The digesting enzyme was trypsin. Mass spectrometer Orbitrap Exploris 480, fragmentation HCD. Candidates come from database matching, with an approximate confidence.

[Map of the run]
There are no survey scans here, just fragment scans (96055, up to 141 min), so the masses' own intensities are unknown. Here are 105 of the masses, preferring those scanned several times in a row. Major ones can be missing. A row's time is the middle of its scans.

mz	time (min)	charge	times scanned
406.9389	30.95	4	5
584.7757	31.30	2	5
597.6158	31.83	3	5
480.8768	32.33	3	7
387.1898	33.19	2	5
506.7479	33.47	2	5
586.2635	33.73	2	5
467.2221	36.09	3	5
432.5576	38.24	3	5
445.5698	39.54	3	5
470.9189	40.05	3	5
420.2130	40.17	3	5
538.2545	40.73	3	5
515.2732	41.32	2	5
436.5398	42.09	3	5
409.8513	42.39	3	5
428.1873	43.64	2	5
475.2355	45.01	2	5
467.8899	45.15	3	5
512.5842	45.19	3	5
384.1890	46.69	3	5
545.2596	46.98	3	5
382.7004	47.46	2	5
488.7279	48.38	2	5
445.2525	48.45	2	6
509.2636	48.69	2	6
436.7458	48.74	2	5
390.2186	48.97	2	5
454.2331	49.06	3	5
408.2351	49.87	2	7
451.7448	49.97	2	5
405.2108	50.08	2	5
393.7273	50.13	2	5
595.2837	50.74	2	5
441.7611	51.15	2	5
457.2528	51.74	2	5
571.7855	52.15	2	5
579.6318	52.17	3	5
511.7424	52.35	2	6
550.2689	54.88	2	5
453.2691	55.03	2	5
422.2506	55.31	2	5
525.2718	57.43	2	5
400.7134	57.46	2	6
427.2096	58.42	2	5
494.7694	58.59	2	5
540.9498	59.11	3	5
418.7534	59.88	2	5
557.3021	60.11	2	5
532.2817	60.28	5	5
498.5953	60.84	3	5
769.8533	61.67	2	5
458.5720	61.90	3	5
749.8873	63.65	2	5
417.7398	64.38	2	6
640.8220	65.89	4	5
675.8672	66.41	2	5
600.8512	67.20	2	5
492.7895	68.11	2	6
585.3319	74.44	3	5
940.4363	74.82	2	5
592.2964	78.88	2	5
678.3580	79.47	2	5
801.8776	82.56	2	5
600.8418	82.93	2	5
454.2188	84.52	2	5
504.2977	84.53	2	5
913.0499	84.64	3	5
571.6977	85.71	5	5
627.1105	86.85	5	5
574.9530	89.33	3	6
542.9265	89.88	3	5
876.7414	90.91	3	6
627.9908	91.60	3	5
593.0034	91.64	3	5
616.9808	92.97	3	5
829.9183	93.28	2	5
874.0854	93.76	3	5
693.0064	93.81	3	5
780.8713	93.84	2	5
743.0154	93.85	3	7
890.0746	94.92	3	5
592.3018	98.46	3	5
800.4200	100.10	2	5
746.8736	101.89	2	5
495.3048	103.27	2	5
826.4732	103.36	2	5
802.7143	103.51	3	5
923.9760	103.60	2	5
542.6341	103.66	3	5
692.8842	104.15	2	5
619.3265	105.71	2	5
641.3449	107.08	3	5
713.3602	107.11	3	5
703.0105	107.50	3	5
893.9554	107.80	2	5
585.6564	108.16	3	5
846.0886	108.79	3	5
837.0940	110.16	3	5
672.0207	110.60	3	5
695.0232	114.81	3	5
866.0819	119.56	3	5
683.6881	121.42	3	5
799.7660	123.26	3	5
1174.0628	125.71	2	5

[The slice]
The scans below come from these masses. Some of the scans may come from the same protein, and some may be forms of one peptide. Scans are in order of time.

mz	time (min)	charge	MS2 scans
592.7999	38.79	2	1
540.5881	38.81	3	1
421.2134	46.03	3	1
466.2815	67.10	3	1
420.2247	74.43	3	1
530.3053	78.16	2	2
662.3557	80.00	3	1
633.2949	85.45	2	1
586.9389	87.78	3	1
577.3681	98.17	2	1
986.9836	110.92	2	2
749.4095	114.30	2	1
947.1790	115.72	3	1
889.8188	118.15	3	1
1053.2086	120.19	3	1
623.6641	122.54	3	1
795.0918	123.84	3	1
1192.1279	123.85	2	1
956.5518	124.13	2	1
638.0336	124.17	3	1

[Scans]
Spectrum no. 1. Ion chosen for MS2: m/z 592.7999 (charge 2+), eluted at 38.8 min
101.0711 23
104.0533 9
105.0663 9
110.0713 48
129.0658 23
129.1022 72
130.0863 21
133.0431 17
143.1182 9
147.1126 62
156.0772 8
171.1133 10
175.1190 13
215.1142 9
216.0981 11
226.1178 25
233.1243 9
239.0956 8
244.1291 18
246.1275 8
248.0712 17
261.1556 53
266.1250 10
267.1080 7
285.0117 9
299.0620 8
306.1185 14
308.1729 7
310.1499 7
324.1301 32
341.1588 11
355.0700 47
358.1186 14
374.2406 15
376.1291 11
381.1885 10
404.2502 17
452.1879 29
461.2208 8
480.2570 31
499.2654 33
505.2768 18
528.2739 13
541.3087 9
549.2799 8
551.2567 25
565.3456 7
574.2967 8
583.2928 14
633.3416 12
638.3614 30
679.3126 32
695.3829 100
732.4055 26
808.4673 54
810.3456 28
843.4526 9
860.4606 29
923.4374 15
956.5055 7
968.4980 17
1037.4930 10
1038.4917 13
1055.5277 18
Ions assigned:
101.0711: a2+
110.0713: immonium H
129.0658: b2+
129.1022: y1-H2O+
130.0863: y1-NH3+
133.0431: immonium C(cam)
147.1126: y1+
216.0981: b3+
358.1186: b4-H2O+
376.1291: b4+
404.2502: y4+
528.2739: y10++
541.3087: y5+
583.2928: precursor-H2O++
638.3614: y6+
695.3829: y7+
808.4673: y8+
968.4980: y9+
1055.5277: y10+
Peptide matches:
1) GASC(cam)LGPHSGLK with an M+1 precursor 99%
Protein: Arsenical pump-driving ATPase (arsA, Q1MAP0, Rhizobium johnstonii)

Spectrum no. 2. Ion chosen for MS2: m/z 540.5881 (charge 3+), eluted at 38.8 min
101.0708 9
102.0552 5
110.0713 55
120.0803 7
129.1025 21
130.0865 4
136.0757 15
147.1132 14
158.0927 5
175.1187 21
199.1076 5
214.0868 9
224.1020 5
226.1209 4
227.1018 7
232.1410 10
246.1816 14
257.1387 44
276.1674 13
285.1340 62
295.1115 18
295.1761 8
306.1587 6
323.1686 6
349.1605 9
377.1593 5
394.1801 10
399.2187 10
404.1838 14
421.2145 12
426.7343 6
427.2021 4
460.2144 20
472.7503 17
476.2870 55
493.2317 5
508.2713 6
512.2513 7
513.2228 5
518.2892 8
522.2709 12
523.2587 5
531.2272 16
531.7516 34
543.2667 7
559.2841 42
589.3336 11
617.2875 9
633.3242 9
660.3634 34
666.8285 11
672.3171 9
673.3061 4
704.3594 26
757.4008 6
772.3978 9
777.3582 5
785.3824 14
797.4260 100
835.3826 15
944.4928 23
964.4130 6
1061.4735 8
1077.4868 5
Ions assigned:
101.0708: immonium Q
102.0552: immonium E
110.0713: immonium H
129.1025: y1-H2O+
130.0865: y1-NH3+
136.0757: immonium Y
147.1132: y1+
460.2144: b4+
543.2667: y4+
559.2841: b5+
672.3171: y5+
673.3061: b11++
785.3824: b7+
835.3826: y6+
964.4130: y7+
1061.4735: y8+
1077.4868: b9+
Peptide matches:
1) SRSEVPEYEHMQK 99%
Protein: Trehalose-6-phosphate synthase (otsA, Q1MM07, Rhizobium johnstonii)

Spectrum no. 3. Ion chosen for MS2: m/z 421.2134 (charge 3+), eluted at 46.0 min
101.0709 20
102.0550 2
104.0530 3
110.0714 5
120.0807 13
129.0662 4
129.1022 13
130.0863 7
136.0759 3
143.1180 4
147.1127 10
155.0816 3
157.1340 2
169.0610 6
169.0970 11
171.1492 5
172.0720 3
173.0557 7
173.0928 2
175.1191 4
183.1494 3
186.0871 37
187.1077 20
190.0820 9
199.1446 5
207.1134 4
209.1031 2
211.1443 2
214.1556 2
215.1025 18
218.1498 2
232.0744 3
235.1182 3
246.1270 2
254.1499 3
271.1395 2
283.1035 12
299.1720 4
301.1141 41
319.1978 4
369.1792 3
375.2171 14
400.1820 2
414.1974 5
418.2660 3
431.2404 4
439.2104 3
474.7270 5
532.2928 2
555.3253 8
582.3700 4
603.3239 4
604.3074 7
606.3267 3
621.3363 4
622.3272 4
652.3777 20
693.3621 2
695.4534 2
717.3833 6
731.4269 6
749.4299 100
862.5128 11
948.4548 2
Ions assigned:
102.0550: a1+
173.0928: a2+
175.1191: y1+
439.2104: y7++
474.7270: y8++
604.3074: y5+
717.3833: y6+
948.4548: y8+
Peptide matches:
1) EALAC(cam)LGDEKR 90%
Protein: Arsenical pump-driving ATPase (arsA, Q1MAP0, Rhizobium johnstonii)
Another precursor seems to contribute: VDGQLPPHVTAK, 3+, precursor 421.23. Ions: y1+ 147.1127, b2+ 215.1025, y2+ 218.1498, y3+ 319.1978, b4+ 400.1820, y4+ 418.2660, y5+ 555.3253, y6+ 652.3777, y7+ 749.4299, y8+ 862.5128

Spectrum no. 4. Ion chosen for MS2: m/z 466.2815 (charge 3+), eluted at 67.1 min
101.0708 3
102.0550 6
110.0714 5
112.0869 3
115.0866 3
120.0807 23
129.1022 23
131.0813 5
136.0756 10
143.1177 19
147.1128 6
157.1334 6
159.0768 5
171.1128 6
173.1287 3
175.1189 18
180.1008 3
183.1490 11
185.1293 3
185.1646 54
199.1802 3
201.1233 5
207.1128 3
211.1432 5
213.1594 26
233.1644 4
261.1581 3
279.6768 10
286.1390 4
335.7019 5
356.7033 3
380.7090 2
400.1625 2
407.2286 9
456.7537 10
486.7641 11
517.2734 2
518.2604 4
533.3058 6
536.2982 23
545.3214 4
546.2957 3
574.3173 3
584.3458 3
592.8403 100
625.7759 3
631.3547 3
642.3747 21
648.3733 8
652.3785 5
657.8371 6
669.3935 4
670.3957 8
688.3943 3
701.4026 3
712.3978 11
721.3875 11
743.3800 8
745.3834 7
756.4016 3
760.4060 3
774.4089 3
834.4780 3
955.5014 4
Ions assigned:
112.0869: immonium R-NH3
131.0813: SA-CO internal
143.1177: VA-CO internal
157.1334: AL-CO internal
159.0768: SA internal
171.1128: VA internal
175.1189: y1+
185.1293: AL internal
185.1646: a2+
213.1594: b2+
486.7641: y9++
533.3058: y5+
536.2982: y10++
592.8403: y11++
642.3747: y12++
745.3834: y7+
955.5014: y9-NH3+
Peptide matches:
1) IVLVARPDSSALR 98%
Protein: Arsenical pump-driving ATPase (arsA, Q1MAP0, Rhizobium johnstonii)

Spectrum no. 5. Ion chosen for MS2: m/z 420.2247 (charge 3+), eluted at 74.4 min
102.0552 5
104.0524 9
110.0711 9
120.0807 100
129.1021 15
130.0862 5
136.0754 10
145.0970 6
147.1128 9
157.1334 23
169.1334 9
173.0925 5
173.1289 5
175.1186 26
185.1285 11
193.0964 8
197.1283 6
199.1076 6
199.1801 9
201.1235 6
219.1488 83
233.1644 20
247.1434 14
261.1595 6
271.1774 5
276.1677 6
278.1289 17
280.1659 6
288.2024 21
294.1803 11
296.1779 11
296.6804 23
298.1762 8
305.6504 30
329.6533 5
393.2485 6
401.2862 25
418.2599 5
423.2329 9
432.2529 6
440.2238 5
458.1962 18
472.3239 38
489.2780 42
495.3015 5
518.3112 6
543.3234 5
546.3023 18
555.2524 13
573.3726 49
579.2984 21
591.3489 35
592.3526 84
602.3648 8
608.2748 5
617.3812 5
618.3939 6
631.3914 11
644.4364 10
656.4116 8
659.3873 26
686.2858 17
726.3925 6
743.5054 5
Ions assigned:
102.0552: immonium E
175.1186: y1+
201.1235: a2+
271.1774: y2-NH3+
288.2024: y2+
401.2862: y3+
472.3239: y4+
Peptide matches:
1) DLDEEGKALLR 70%
2) anything else 30%
Protein: Arsenical pump-driving ATPase (arsA, Q1MAP0, Rhizobium johnstonii), if the peptide is right
Another precursor seems to contribute: LREFILGGVTR, 3+, precursor 420.92. Ions: y2+ 276.1677, y5+ 489.2780, b4+ 546.3023, y6+ 602.3648, b5+ 659.3873

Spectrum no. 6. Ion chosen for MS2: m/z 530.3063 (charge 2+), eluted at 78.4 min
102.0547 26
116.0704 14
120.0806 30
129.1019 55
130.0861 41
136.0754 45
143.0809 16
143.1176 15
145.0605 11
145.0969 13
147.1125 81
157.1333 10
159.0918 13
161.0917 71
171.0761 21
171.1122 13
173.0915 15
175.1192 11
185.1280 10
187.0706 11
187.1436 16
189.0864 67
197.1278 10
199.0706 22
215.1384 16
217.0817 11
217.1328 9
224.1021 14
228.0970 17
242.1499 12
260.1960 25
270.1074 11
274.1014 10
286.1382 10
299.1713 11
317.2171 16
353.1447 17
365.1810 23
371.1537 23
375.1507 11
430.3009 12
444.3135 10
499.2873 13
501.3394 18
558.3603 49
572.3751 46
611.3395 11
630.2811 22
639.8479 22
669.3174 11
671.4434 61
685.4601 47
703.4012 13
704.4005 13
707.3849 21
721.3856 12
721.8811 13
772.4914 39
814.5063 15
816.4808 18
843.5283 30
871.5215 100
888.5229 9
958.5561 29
Ions assigned:
102.0547: immonium E
129.1019: y1-H2O+
130.0861: y1-NH3+
143.0809: AA internal
143.1176: LG-CO internal
145.0605: SG internal
147.1125: y1+
157.1333: LA-CO internal
161.0917: a2+
171.0761: b2-H2O+
171.1122: LG internal
185.1280: LA internal
187.0706: GE internal
189.0864: b2+
228.0970: b3-H2O+
242.1499: ALG internal
260.1960: y2+
274.1014: SGE internal
317.2171: y3+
375.1507: b4+
430.3009: y4+
501.3394: y5+
572.3751: y6+
685.4601: y7+
814.5063: y8+
871.5215: y9+
958.5561: y10+
Peptide matches:
1) TSGELAALGLK 99%
Protein: Arsenical pump-driving ATPase (arsA, Q1MAP0, Rhizobium johnstonii)
Another precursor seems to contribute: ESATLNALLK, 2+, precursor 530.30. Ions: b2+ 217.0817, y4+ 444.3135, y5+ 558.3603, y6+ 671.4434, y7+ 772.4914, y8+ 843.5283

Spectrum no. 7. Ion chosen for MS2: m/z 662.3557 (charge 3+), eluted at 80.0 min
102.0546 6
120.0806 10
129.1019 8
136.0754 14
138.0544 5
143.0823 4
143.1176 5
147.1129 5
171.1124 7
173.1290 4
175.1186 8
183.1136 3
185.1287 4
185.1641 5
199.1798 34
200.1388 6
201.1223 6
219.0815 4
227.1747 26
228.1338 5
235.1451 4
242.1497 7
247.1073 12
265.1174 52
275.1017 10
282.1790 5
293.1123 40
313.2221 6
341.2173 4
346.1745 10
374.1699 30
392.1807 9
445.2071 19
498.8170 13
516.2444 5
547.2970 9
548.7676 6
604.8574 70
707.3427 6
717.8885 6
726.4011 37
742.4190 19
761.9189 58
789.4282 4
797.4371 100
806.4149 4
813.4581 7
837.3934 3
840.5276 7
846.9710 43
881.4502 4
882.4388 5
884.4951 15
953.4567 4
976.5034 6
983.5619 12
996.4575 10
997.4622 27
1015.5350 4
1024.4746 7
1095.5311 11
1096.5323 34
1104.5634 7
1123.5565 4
Ions assigned:
102.0546: a1+
136.0754: immonium Y
143.0823: AA internal
143.1176: VA-CO internal
171.1124: VA internal
173.1290: LS-CO internal
175.1186: y1+
183.1136: LS-H2O internal
201.1223: LS internal
242.1497: VAA internal
265.1174: a2+
275.1017: b2-H2O+
293.1123: b2+
374.1699: b3-H2O+
392.1807: b3+
445.2071: b4-H2O+
498.8170: y9++
516.2444: b5-H2O+
604.8574: y11++
717.8885: y13-NH3++
726.4011: y13++
761.9189: y14++
797.4371: y15++
840.5276: y8+
846.9710: y16++
Peptide matches:
1) EYVAAQDPDRPGVLVLSR 90%
Protein: Trehalose-6-phosphate synthase (otsA, Q1MM07, Rhizobium johnstonii)

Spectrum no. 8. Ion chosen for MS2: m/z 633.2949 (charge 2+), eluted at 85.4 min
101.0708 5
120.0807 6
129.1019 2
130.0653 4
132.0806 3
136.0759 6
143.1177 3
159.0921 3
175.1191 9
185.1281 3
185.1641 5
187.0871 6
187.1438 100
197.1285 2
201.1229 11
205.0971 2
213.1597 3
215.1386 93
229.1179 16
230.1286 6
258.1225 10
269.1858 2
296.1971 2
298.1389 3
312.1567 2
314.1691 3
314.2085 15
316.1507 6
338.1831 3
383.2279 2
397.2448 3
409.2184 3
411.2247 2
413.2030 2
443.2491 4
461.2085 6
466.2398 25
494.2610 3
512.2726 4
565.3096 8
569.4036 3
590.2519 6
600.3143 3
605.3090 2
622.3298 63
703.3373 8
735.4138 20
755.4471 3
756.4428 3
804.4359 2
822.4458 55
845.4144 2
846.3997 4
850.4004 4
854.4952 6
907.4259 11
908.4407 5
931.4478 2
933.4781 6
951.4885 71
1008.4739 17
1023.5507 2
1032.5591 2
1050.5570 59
Ions assigned:
120.0807: immonium F
159.0921: immonium W
175.1191: y1+
230.1286: a2+
258.1225: b2+
461.2085: y4+
590.2519: y5+
703.3373: y6+
850.4004: y7+
907.4259: y8+
1008.4739: y9+
Peptide matches:
1) AWTGFLEGNDR 90%
Protein: Arsenical pump-driving ATPase (arsA, Q1MAP0, Rhizobium johnstonii)
Another precursor seems to contribute: TLVESLGVGAYR, 2+, precursor 632.85. Ions: b2+ 215.1386, b3+ 314.2085, y2+ 338.1831, y3+ 409.2184, b4+ 443.2491, y4+ 466.2398, y5+ 565.3096, y6+ 622.3298, y7+ 735.4138, y8+ 822.4458, y9+ 951.4885, y10+ 1050.5570

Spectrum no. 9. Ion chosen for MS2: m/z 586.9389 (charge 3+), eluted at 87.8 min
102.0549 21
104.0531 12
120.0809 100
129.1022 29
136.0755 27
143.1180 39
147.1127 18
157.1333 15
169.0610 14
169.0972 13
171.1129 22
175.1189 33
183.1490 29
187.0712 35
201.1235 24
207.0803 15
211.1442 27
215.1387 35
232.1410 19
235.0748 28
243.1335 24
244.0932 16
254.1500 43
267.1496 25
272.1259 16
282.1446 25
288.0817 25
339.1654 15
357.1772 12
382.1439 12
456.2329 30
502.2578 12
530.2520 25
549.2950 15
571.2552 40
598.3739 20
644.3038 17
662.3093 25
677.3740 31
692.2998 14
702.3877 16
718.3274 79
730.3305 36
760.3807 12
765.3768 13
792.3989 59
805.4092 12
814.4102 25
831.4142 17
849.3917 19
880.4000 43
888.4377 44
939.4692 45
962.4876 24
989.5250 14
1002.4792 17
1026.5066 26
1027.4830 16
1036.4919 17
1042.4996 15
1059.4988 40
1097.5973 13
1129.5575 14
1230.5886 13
Ions assigned:
102.0549: a1+
120.0809: immonium F
169.0610: b2-H2O+
175.1189: y1+
187.0712: b2+
232.1410: y2+
282.1446: b3-H2O+
288.0817: GDD internal
339.1654: b4-H2O+
357.1772: b4+
456.2329: y4+
530.2520: y10++
571.2552: y5+
644.3038: y12++
718.3274: y6+
730.3305: y14++
831.4142: y7+
888.4377: y8+
1002.4792: y9+
1059.4988: y10+
Peptide matches:
1) EGIGDDLGNGLFDSHGR 99%
Protein: Trehalose-6-phosphate synthase (otsA, Q1MM07, Rhizobium johnstonii)

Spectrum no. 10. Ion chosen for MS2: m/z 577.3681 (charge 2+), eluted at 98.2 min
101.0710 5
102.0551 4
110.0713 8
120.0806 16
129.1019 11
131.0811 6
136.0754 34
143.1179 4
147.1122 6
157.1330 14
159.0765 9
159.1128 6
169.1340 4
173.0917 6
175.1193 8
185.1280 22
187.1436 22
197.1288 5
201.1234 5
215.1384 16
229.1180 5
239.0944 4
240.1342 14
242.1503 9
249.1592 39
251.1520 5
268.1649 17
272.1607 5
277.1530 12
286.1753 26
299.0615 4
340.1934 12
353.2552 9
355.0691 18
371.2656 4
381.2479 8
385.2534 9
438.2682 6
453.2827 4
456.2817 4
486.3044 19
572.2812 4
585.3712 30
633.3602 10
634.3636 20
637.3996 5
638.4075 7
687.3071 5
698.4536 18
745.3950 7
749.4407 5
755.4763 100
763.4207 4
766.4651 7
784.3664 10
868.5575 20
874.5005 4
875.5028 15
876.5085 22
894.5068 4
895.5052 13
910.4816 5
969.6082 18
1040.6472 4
Ions assigned:
157.1330: a2+
173.0917: AT internal
175.1193: y1+
185.1280: b2+
187.1436: TI-CO internal
197.1288: TI-H2O internal
201.1234: VT internal
215.1384: TI internal
268.1649: b3-H2O+
272.1607: TIG internal
286.1753: b3+
381.2479: b4-H2O+
385.2534: y3+
438.2682: b5-H2O+
456.2817: b5+
486.3044: y4+
585.3712: y5+
698.4536: y6+
755.4763: y7+
868.5575: y8+
969.6082: y9+
1040.6472: y10+
Peptide matches:
1) LATIGLVTPLR 99%
Protein: Trehalose-6-phosphate synthase (otsA, Q1MM07, Rhizobium johnstonii)

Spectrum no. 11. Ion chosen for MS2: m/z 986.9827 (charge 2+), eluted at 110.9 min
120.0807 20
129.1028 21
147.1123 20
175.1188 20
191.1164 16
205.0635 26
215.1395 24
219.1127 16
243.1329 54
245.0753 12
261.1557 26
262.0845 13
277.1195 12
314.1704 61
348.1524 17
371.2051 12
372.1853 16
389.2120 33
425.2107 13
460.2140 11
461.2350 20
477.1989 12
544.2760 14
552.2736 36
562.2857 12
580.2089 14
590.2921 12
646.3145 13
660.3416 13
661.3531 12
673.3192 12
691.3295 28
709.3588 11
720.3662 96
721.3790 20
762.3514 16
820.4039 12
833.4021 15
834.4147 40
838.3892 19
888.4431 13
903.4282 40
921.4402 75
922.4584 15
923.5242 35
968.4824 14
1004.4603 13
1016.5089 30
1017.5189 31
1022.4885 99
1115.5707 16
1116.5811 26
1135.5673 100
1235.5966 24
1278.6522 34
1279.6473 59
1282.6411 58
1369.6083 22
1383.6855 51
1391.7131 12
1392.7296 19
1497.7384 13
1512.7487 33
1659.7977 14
Ions assigned:
120.0807: immonium F
129.1028: y1-H2O+
147.1123: y1+
191.1164: AF-CO internal
215.1395: a2+
219.1127: AF internal
243.1329: b2+
261.1557: y2+
277.1195: FE internal
314.1704: b3+
348.1524: EAF internal
371.2051: y3-H2O+
372.1853: y3-NH3+
389.2120: y3+
461.2350: b4+
477.1989: EAFE internal
552.2736: y4+
673.3192: b6-H2O+
691.3295: b6+
720.3662: y6+
834.4147: y7+
838.3892: b7+
903.4282: y8-H2O+
921.4402: y8+
1022.4885: y9+
1135.5673: y10+
1235.5966: b11-H2O+
1282.6411: y11+
1383.6855: y12+
1659.7977: y14+
Peptide matches:
1) LEAFETFLTSNPAYQNK 99%
Protein: Trehalose-6-phosphate synthase (otsA, Q1MM07, Rhizobium johnstonii)

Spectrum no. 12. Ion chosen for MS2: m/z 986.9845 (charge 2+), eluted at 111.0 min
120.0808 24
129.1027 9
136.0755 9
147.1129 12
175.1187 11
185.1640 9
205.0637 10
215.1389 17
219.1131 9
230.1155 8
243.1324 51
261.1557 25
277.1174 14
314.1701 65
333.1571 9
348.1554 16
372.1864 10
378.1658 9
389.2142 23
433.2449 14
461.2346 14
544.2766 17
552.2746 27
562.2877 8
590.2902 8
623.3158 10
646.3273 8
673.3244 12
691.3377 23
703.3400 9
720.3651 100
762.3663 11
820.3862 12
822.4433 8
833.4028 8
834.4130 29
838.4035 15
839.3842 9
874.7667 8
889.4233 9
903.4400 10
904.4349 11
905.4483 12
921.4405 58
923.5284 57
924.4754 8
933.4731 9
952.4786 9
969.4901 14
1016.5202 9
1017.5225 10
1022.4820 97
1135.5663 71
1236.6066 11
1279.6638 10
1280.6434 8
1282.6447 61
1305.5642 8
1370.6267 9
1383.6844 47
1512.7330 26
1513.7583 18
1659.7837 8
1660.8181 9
Same precursor as scan 11 and at about the same time. The peaks in common include scan 11's y6+, y7+, y8+, y9+, y10+, y11+, y12+ and y14+.
Ions assigned:
120.0808: immonium F
129.1027: y1-H2O+
136.0755: immonium Y
147.1129: y1+
215.1389: a2+
219.1131: AF internal
243.1324: b2+
261.1557: y2+
277.1174: FE internal
314.1701: b3+
348.1554: EAF internal
372.1864: y3-NH3+
378.1658: FET internal
389.2142: y3+
433.2449: a4+
461.2346: b4+
552.2746: y4+
562.2877: a5+
590.2902: b5+
623.3158: y5+
673.3244: b6-H2O+
691.3377: b6+
703.3400: y6-NH3+
720.3651: y6+
820.3862: b7-H2O+
834.4130: y7+
838.4035: b7+
903.4400: y8-H2O+
921.4405: y8+
933.4731: b8-H2O+
1022.4820: y9+
1135.5663: y10+
1282.6447: y11+
1383.6844: y12+
1512.7330: y13+
1659.7837: y14+
Peptide matches:
1) LEAFETFLTSNPAYQNK 99%
Protein: Trehalose-6-phosphate synthase (otsA, Q1MM07, Rhizobium johnstonii)

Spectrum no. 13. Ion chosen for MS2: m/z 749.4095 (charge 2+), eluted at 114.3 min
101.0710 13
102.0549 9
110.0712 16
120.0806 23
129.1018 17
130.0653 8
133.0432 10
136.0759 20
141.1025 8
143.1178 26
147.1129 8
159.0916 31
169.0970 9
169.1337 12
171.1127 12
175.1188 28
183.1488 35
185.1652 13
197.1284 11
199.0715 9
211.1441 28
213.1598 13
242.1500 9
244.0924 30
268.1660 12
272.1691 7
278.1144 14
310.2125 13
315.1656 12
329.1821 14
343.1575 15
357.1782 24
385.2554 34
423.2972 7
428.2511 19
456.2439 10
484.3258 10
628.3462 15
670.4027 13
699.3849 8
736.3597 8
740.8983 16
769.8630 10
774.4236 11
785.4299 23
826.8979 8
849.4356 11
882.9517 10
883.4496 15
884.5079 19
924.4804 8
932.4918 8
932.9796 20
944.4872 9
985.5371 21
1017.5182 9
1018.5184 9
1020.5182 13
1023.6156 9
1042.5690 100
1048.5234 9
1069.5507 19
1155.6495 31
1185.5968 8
Ions assigned:
159.0916: immonium W
175.1188: y1+
242.1500: GAI internal
244.0924: N(deam)GA internal
310.2125: VPI internal
315.1656: a4+
343.1575: b4+
357.1782: N(deam)GAI internal
385.2554: y3+
428.2511: a5+
456.2439: b5+
484.3258: y4+
670.4027: y5+
740.8983: precursor-NH3++
785.4299: y6+
884.5079: y7+
985.5371: y8+
1042.5690: y9+
1155.6495: y10+
Peptide matches:
1) VN(deam)GAIGTVDWVPIR 95%
Protein: Trehalose-6-phosphate synthase (otsA, Q1MM07, Rhizobium johnstonii)

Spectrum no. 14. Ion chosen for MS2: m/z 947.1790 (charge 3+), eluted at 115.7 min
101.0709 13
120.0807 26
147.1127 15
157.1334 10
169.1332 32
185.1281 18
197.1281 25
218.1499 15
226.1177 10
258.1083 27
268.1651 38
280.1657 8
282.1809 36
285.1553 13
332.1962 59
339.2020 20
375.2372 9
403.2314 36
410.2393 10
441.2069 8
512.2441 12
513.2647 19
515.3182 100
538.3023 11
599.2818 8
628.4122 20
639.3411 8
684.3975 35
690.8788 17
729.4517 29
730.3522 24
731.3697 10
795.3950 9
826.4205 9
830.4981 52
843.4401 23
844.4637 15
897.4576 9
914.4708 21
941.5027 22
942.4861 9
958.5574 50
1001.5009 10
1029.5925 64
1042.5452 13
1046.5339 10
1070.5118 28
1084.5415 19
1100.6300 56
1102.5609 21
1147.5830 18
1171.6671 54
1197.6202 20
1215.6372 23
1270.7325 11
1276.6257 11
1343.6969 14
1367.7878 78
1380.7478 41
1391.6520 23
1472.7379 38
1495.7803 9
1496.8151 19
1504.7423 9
Ions assigned:
101.0709: immonium Q
120.0807: immonium F
147.1127: y1+
157.1334: a2+
169.1332: PV-CO internal
185.1281: b2+
197.1281: PV internal
218.1499: y2+
226.1177: PQ internal
258.1083: QE internal
268.1651: PVA internal
332.1962: b3+
339.2020: PVAA internal
375.2372: a4+
403.2314: b4+
410.2393: PVAAA internal
441.2069: PQSQ internal
512.2441: PQSQA internal
515.3182: y5+
599.2818: PQSQAS internal
684.3975: y14++
729.4517: y7+
830.4981: y8+
843.4401: b8+
914.4708: b9+
941.5027: precursor-NH3+++
958.5574: y9+
1001.5009: b10+
1029.5925: y10+
1084.5415: b11-H2O+
1100.6300: y11+
1102.5609: b11+
1171.6671: y12+
1197.6202: b12-H2O+
1215.6372: b12+
1270.7325: y13+
1343.6969: b13+
1367.7878: y14+
1472.7379: b14+
Peptide matches:
1) ALFAPQSQASTIQEPVAAAQTTLPSLAK 99%
Protein: Arsenical pump-driving ATPase (arsA, Q1MAP0, Rhizobium johnstonii)

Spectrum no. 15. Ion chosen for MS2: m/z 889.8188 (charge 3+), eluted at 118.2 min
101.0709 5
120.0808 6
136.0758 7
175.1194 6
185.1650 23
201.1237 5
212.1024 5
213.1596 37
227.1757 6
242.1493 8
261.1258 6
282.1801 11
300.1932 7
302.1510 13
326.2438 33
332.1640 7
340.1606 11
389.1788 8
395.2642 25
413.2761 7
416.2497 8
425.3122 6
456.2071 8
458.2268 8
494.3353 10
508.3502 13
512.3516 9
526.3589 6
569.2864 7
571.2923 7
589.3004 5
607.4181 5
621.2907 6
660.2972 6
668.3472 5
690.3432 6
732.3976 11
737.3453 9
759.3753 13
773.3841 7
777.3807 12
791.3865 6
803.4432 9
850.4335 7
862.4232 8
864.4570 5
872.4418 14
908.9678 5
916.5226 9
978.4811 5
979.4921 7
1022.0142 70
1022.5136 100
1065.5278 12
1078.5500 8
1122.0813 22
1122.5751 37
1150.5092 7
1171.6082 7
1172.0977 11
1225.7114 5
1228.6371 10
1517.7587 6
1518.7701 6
Ions assigned:
101.0709: immonium Q
175.1194: y1+
185.1650: a2+
213.1596: b2+
282.1801: LVS-H2O internal
300.1932: LVS internal
326.2438: b3+
413.2761: ILVS internal
425.3122: b4+
494.3353: b5-H2O+
512.3516: b5+
607.4181: b6-H2O+
908.9678: y16++
1022.0142: y18++
1022.5136: y18++ M+1
1078.5500: y19++
1122.0813: y20++
1122.5751: y20++ M+1
1171.6082: y21++
1517.7587: y13+
1518.7701: y13+ M+1
Peptide matches:
1) VILVSLPETTPVSEAAMLQEDLRR 90%
Protein: Arsenical pump-driving ATPase (arsA, Q1MAP0, Rhizobium johnstonii)
Another precursor seems to contribute: TDLQYADDDIPNQLSQIENM(ox)VTK, 3+, precursor 889.75. Ions: b4+ 458.2268, b5+ 621.2907, y7+ 850.4335, y9+ 1065.5278

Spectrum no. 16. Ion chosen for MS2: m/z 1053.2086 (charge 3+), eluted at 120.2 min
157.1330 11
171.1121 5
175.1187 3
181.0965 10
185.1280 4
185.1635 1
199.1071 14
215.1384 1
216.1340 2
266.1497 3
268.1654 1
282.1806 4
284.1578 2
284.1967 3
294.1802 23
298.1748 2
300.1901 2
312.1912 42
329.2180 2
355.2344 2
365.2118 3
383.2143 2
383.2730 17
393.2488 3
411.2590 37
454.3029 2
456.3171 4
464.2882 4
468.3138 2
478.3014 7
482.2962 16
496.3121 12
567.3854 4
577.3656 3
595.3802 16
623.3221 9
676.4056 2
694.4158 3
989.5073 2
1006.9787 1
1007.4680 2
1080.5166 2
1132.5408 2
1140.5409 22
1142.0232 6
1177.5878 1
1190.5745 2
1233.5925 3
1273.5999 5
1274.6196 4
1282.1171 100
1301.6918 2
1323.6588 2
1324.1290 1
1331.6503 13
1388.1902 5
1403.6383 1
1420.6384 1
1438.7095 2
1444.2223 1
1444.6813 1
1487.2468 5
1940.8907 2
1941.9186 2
Ions assigned:
157.1330: a2+
171.1121: GL internal
175.1187: y1+
181.0965: PT-H2O internal
185.1280: b2+
199.1071: PT internal
215.1384: TL internal
266.1497: VPS-H2O internal
268.1654: PGL internal
282.1806: b3+
284.1578: VPS internal
294.1802: IPT-H2O internal
312.1912: IPT internal
365.2118: b4-H2O+
411.2590: PTLV internal
468.3138: a5+
478.3014: b5-H2O+
496.3121: b5+
567.3854: a6+
577.3656: b6-H2O+
595.3802: b6+
623.3221: y4+
1080.5166: y9+
1140.5409: y20++
1233.5925: y22++
1273.5999: y23-NH3++
1282.1171: y23++
1331.6503: y24++
1388.1902: y25++
1403.6383: y12-NH3+
1420.6384: y12+
1438.7095: y26++
1487.2468: y27++
Peptide matches:
1) AIPTLVPSVPGLYAMNINPEAAAEDYRER 90%
Protein: Arsenical pump-driving ATPase (arsA, Q1MAP0, Rhizobium johnstonii)

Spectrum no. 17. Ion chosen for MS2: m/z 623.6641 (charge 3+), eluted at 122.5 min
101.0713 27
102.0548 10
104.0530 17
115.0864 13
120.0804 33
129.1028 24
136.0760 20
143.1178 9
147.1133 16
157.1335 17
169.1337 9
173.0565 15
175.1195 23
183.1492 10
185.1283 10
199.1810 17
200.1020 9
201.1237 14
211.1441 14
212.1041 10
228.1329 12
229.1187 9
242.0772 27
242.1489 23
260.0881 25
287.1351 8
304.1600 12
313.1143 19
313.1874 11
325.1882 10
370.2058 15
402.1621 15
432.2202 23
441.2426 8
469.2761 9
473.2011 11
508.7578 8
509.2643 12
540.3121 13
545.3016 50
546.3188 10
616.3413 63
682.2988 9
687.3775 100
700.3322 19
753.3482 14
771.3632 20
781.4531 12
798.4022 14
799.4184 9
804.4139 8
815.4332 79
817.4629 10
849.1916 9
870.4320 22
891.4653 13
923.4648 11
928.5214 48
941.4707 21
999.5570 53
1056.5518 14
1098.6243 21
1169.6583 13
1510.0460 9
Ions assigned:
101.0713: immonium Q
102.0548: immonium E
157.1335: LA-CO internal
173.0565: b2+
175.1195: y1+
185.1283: LA internal
200.1020: QA internal
228.1329: GGL internal
242.0772: b3-H2O+
242.1489: LQ internal
260.0881: b3+
287.1351: y2-NH3+
304.1600: y2+
313.1143: b4-H2O+
313.1874: ALQ internal
402.1621: b5+
432.2202: y3+
473.2011: b6+
545.3016: y4+
616.3413: y5+
687.3775: y6+
700.3322: b9+
753.3482: b10-H2O+
771.3632: b10+
798.4022: y7-NH3+
815.4332: y7+
870.4320: b11+
923.4648: b12-H2O+
928.5214: y8+
941.4707: b12+
999.5570: y9+
1098.6243: y10+
1169.6583: y11+
Peptide matches:
1) DGSAAAGGLAVALQAALQER 99%
Protein: Trehalose-6-phosphate synthase (otsA, Q1MM07, Rhizobium johnstonii)

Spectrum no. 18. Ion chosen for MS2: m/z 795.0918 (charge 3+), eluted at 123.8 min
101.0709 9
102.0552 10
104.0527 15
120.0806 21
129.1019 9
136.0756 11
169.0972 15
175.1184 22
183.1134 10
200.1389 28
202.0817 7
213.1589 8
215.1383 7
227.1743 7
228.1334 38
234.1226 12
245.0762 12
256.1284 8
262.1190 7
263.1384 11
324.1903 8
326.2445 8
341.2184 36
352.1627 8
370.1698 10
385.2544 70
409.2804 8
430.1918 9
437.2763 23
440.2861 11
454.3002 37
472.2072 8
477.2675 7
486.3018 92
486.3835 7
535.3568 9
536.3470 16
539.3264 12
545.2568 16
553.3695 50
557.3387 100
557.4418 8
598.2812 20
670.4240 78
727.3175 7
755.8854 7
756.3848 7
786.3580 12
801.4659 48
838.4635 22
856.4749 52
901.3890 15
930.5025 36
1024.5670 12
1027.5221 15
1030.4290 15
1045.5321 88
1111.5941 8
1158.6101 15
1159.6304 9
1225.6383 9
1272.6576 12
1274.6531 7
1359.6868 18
Ions assigned:
101.0709: a1+
102.0552: immonium E
104.0527: immonium M
169.0972: PA internal
175.1184: y1+
200.1389: a2+
202.0817: SN internal
213.1589: VL internal
227.1743: LL internal
228.1334: b2+
245.0762: DE internal
256.1284: PAS internal
324.1903: b3-NH3+
326.2445: VLL internal
341.2184: b3+
370.1698: PASN internal
385.2544: y3+
430.1918: SNLD internal
437.2763: b4-NH3+
454.3002: b4+
486.3018: y4+
535.3568: b5-H2O+
536.3470: b5-NH3+
539.3264: y5-H2O+
553.3695: b5+
557.3387: y5+
598.2812: PASNLD internal
670.4240: y6+
755.8854: y14-NH3++
756.3848: y14-NH3++ M+1
801.4659: y7+
838.4635: b8-H2O+
856.4749: b8+
930.5025: y8+
1024.5670: b10+
1027.5221: y9-H2O+
1045.5321: y9+
1111.5941: b11+
1158.6101: y10+
1225.6383: b12+
1272.6576: y11+
1359.6868: y12+
Peptide matches:
1) QVLLVSTDPASNLDEMLATPLR 99%
Protein: Arsenical pump-driving ATPase (arsA, Q1MAP0, Rhizobium johnstonii)

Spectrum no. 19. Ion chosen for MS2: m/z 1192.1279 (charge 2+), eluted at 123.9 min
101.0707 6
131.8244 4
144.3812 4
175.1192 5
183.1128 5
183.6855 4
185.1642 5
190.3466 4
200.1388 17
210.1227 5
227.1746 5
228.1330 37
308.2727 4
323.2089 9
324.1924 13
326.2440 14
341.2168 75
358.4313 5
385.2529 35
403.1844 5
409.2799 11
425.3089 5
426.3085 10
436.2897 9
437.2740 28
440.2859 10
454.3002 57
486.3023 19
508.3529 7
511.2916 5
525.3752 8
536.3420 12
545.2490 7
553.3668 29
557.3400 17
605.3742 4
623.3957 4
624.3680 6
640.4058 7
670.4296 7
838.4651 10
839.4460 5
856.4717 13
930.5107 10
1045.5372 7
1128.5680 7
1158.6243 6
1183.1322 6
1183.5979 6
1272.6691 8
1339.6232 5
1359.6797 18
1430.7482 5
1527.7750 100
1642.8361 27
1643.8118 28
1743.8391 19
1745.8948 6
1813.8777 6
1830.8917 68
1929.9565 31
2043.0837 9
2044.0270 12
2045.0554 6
Same neutral mass as scan 18, at another charge and at about the same time. The peaks in common include scan 18's y4+, y5+, y6+, y8+, y9+, y10+, y11+ and y12+.
Ions assigned:
101.0707: a1+
175.1192: y1+
200.1388: a2+
210.1227: b2-H2O+
227.1746: LL internal
228.1330: b2+
323.2089: b3-H2O+
324.1924: b3-NH3+
326.2440: VLL internal
341.2168: b3+
385.2529: y3+
403.1844: VSTD internal
425.3089: VLLV internal
426.3085: a4+
436.2897: b4-H2O+
437.2740: b4-NH3+
454.3002: b4+
486.3023: y4+
525.3752: a5+
536.3420: b5-NH3+
553.3668: b5+
557.3400: y5+
640.4058: b6+
670.4296: y6+
838.4651: b8-H2O+
839.4460: b8-NH3+
856.4717: b8+
930.5107: y8+
1045.5372: y9+
1158.6243: y10+
1183.1322: precursor-H2O++
1183.5979: precursor-NH3++
1272.6691: y11+
1359.6797: y12+
1430.7482: y13+
1527.7750: y14+
1642.8361: y15+
1743.8391: y16+
1813.8777: y17-NH3+
1830.8917: y17+
1929.9565: y18+
Peptide matches:
1) QVLLVSTDPASNLDEMLATPLR 99%
Protein: Arsenical pump-driving ATPase (arsA, Q1MAP0, Rhizobium johnstonii)

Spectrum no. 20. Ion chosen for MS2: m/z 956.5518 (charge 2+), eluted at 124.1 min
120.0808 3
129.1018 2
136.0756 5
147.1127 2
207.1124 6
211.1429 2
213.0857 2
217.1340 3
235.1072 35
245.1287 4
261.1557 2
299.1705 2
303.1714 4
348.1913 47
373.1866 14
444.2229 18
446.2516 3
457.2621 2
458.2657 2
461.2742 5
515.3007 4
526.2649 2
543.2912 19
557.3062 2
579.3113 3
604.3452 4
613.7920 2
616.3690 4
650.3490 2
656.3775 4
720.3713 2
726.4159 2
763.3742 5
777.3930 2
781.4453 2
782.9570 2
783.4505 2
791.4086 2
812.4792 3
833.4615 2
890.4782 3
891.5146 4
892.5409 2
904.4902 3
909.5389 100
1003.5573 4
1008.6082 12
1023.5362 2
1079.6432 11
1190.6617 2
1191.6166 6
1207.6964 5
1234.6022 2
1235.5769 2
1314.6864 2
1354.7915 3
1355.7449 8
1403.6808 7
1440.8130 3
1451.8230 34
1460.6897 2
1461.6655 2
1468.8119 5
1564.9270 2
Ions assigned:
120.0808: immonium F
129.1018: y1-H2O+
136.0756: immonium Y
147.1127: y1+
207.1124: a2+
211.1429: LP internal
217.1340: PF-CO internal
235.1072: b2+
245.1287: PF internal
299.1705: QAV internal
348.1913: b3+
373.1866: PFQ internal
444.2229: PFQA internal
461.2742: b4+
543.2912: PFQAV internal
579.3113: PPVGID internal
616.3690: y6+
726.4159: y14++
782.9570: y15++
812.4792: y8+
833.4615: b7+
904.4902: b8+
909.5389: y9+
1003.5573: b9+
1008.6082: y10+
1079.6432: y11+
1207.6964: y12+
1451.8230: y14+
Peptide matches:
1) AYILPFQAVPPVGIDALK 99%
Protein: Arsenical pump-driving ATPase (arsA, Q1MAP0, Rhizobium johnstonii)

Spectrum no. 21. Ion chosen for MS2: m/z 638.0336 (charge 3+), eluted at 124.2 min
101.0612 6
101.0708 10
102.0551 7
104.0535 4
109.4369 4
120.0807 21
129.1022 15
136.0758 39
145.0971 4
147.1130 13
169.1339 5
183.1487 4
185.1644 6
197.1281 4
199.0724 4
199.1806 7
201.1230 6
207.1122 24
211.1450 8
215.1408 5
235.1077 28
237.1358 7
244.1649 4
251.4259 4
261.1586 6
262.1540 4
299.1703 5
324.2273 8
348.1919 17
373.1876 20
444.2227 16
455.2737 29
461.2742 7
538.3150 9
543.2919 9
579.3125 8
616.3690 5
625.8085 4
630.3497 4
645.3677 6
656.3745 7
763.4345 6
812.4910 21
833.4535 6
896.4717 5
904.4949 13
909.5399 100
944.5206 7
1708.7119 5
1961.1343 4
Same neutral mass as scan 20, in a different charge state and at about the same time. Recurring here: that scan's b3+, b4+, b7+, b8+, y1+, y6+, y8+ and y9+.
Ions assigned:
101.0708: immonium Q
120.0807: immonium F
129.1022: y1-H2O+
136.0758: immonium Y
147.1130: y1+
169.1339: VP-CO internal
183.1487: LP-CO internal
197.1281: VP internal
207.1122: a2+
211.1450: LP internal
235.1077: b2+
299.1703: QAV internal
324.2273: ILP internal
348.1919: b3+
373.1876: PFQ internal
444.2227: PFQA internal
455.2737: y9++
461.2742: b4+
543.2919: PFQAV internal
579.3125: PPVGID internal
616.3690: y6+
812.4910: y8+
833.4535: b7+
904.4949: b8+
909.5399: y9+
Peptide matches:
1) AYILPFQAVPPVGIDALK 99%
Protein: Arsenical pump-driving ATPase (arsA, Q1MAP0, Rhizobium johnstonii)

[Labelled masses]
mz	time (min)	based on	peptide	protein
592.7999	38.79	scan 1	GASC(cam)LGPHSGLK with an M+1 precursor	arsA
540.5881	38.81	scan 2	SRSEVPEYEHMQK	otsA
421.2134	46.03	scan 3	EALAC(cam)LGDEKR	arsA
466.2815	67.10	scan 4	IVLVARPDSSALR	arsA
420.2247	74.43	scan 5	DLDEEGKALLR (uncertain)	arsA, if the peptide is right
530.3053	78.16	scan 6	TSGELAALGLK	arsA
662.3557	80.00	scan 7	EYVAAQDPDRPGVLVLSR	otsA
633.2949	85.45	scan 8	AWTGFLEGNDR	arsA
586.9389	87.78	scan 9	EGIGDDLGNGLFDSHGR	otsA
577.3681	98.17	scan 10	LATIGLVTPLR	otsA
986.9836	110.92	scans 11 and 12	LEAFETFLTSNPAYQNK	otsA
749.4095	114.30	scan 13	VN(deam)GAIGTVDWVPIR	otsA
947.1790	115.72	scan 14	ALFAPQSQASTIQEPVAAAQTTLPSLAK	arsA
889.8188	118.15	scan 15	VILVSLPETTPVSEAAMLQEDLRR	arsA
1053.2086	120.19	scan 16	AIPTLVPSVPGLYAMNINPEAAAEDYRER	arsA
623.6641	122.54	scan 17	DGSAAAGGLAVALQAALQER	otsA
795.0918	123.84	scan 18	QVLLVSTDPASNLDEMLATPLR	arsA
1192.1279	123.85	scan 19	QVLLVSTDPASNLDEMLATPLR	arsA
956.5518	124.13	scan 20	AYILPFQAVPPVGIDALK	arsA
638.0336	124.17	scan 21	AYILPFQAVPPVGIDALK	arsA

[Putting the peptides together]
- Scans 1, 3, 4, 6, 8, 14, 15, 16, 18, 19, 20 and 21: 10 peptides of Arsenical pump-driving ATPase (arsA, Q1MAP0, Rhizobium johnstonii). These scans cover residues 42-92, 160-182, 190-200, 203-215, 220-230, 291-318, 496-519 and 565-582 of its 588 residues. Scan 5 may belong here too.
- Scans 2, 7, 9, 10, 11, 12, 13 and 17: 7 peptides of Trehalose-6-phosphate synthase (otsA, Q1MM07, Rhizobium johnstonii). These scans cover residues 17-36, 204-220, 278-294, 304-316, 325-338, 355-365 and 374-391 of its 468 residues.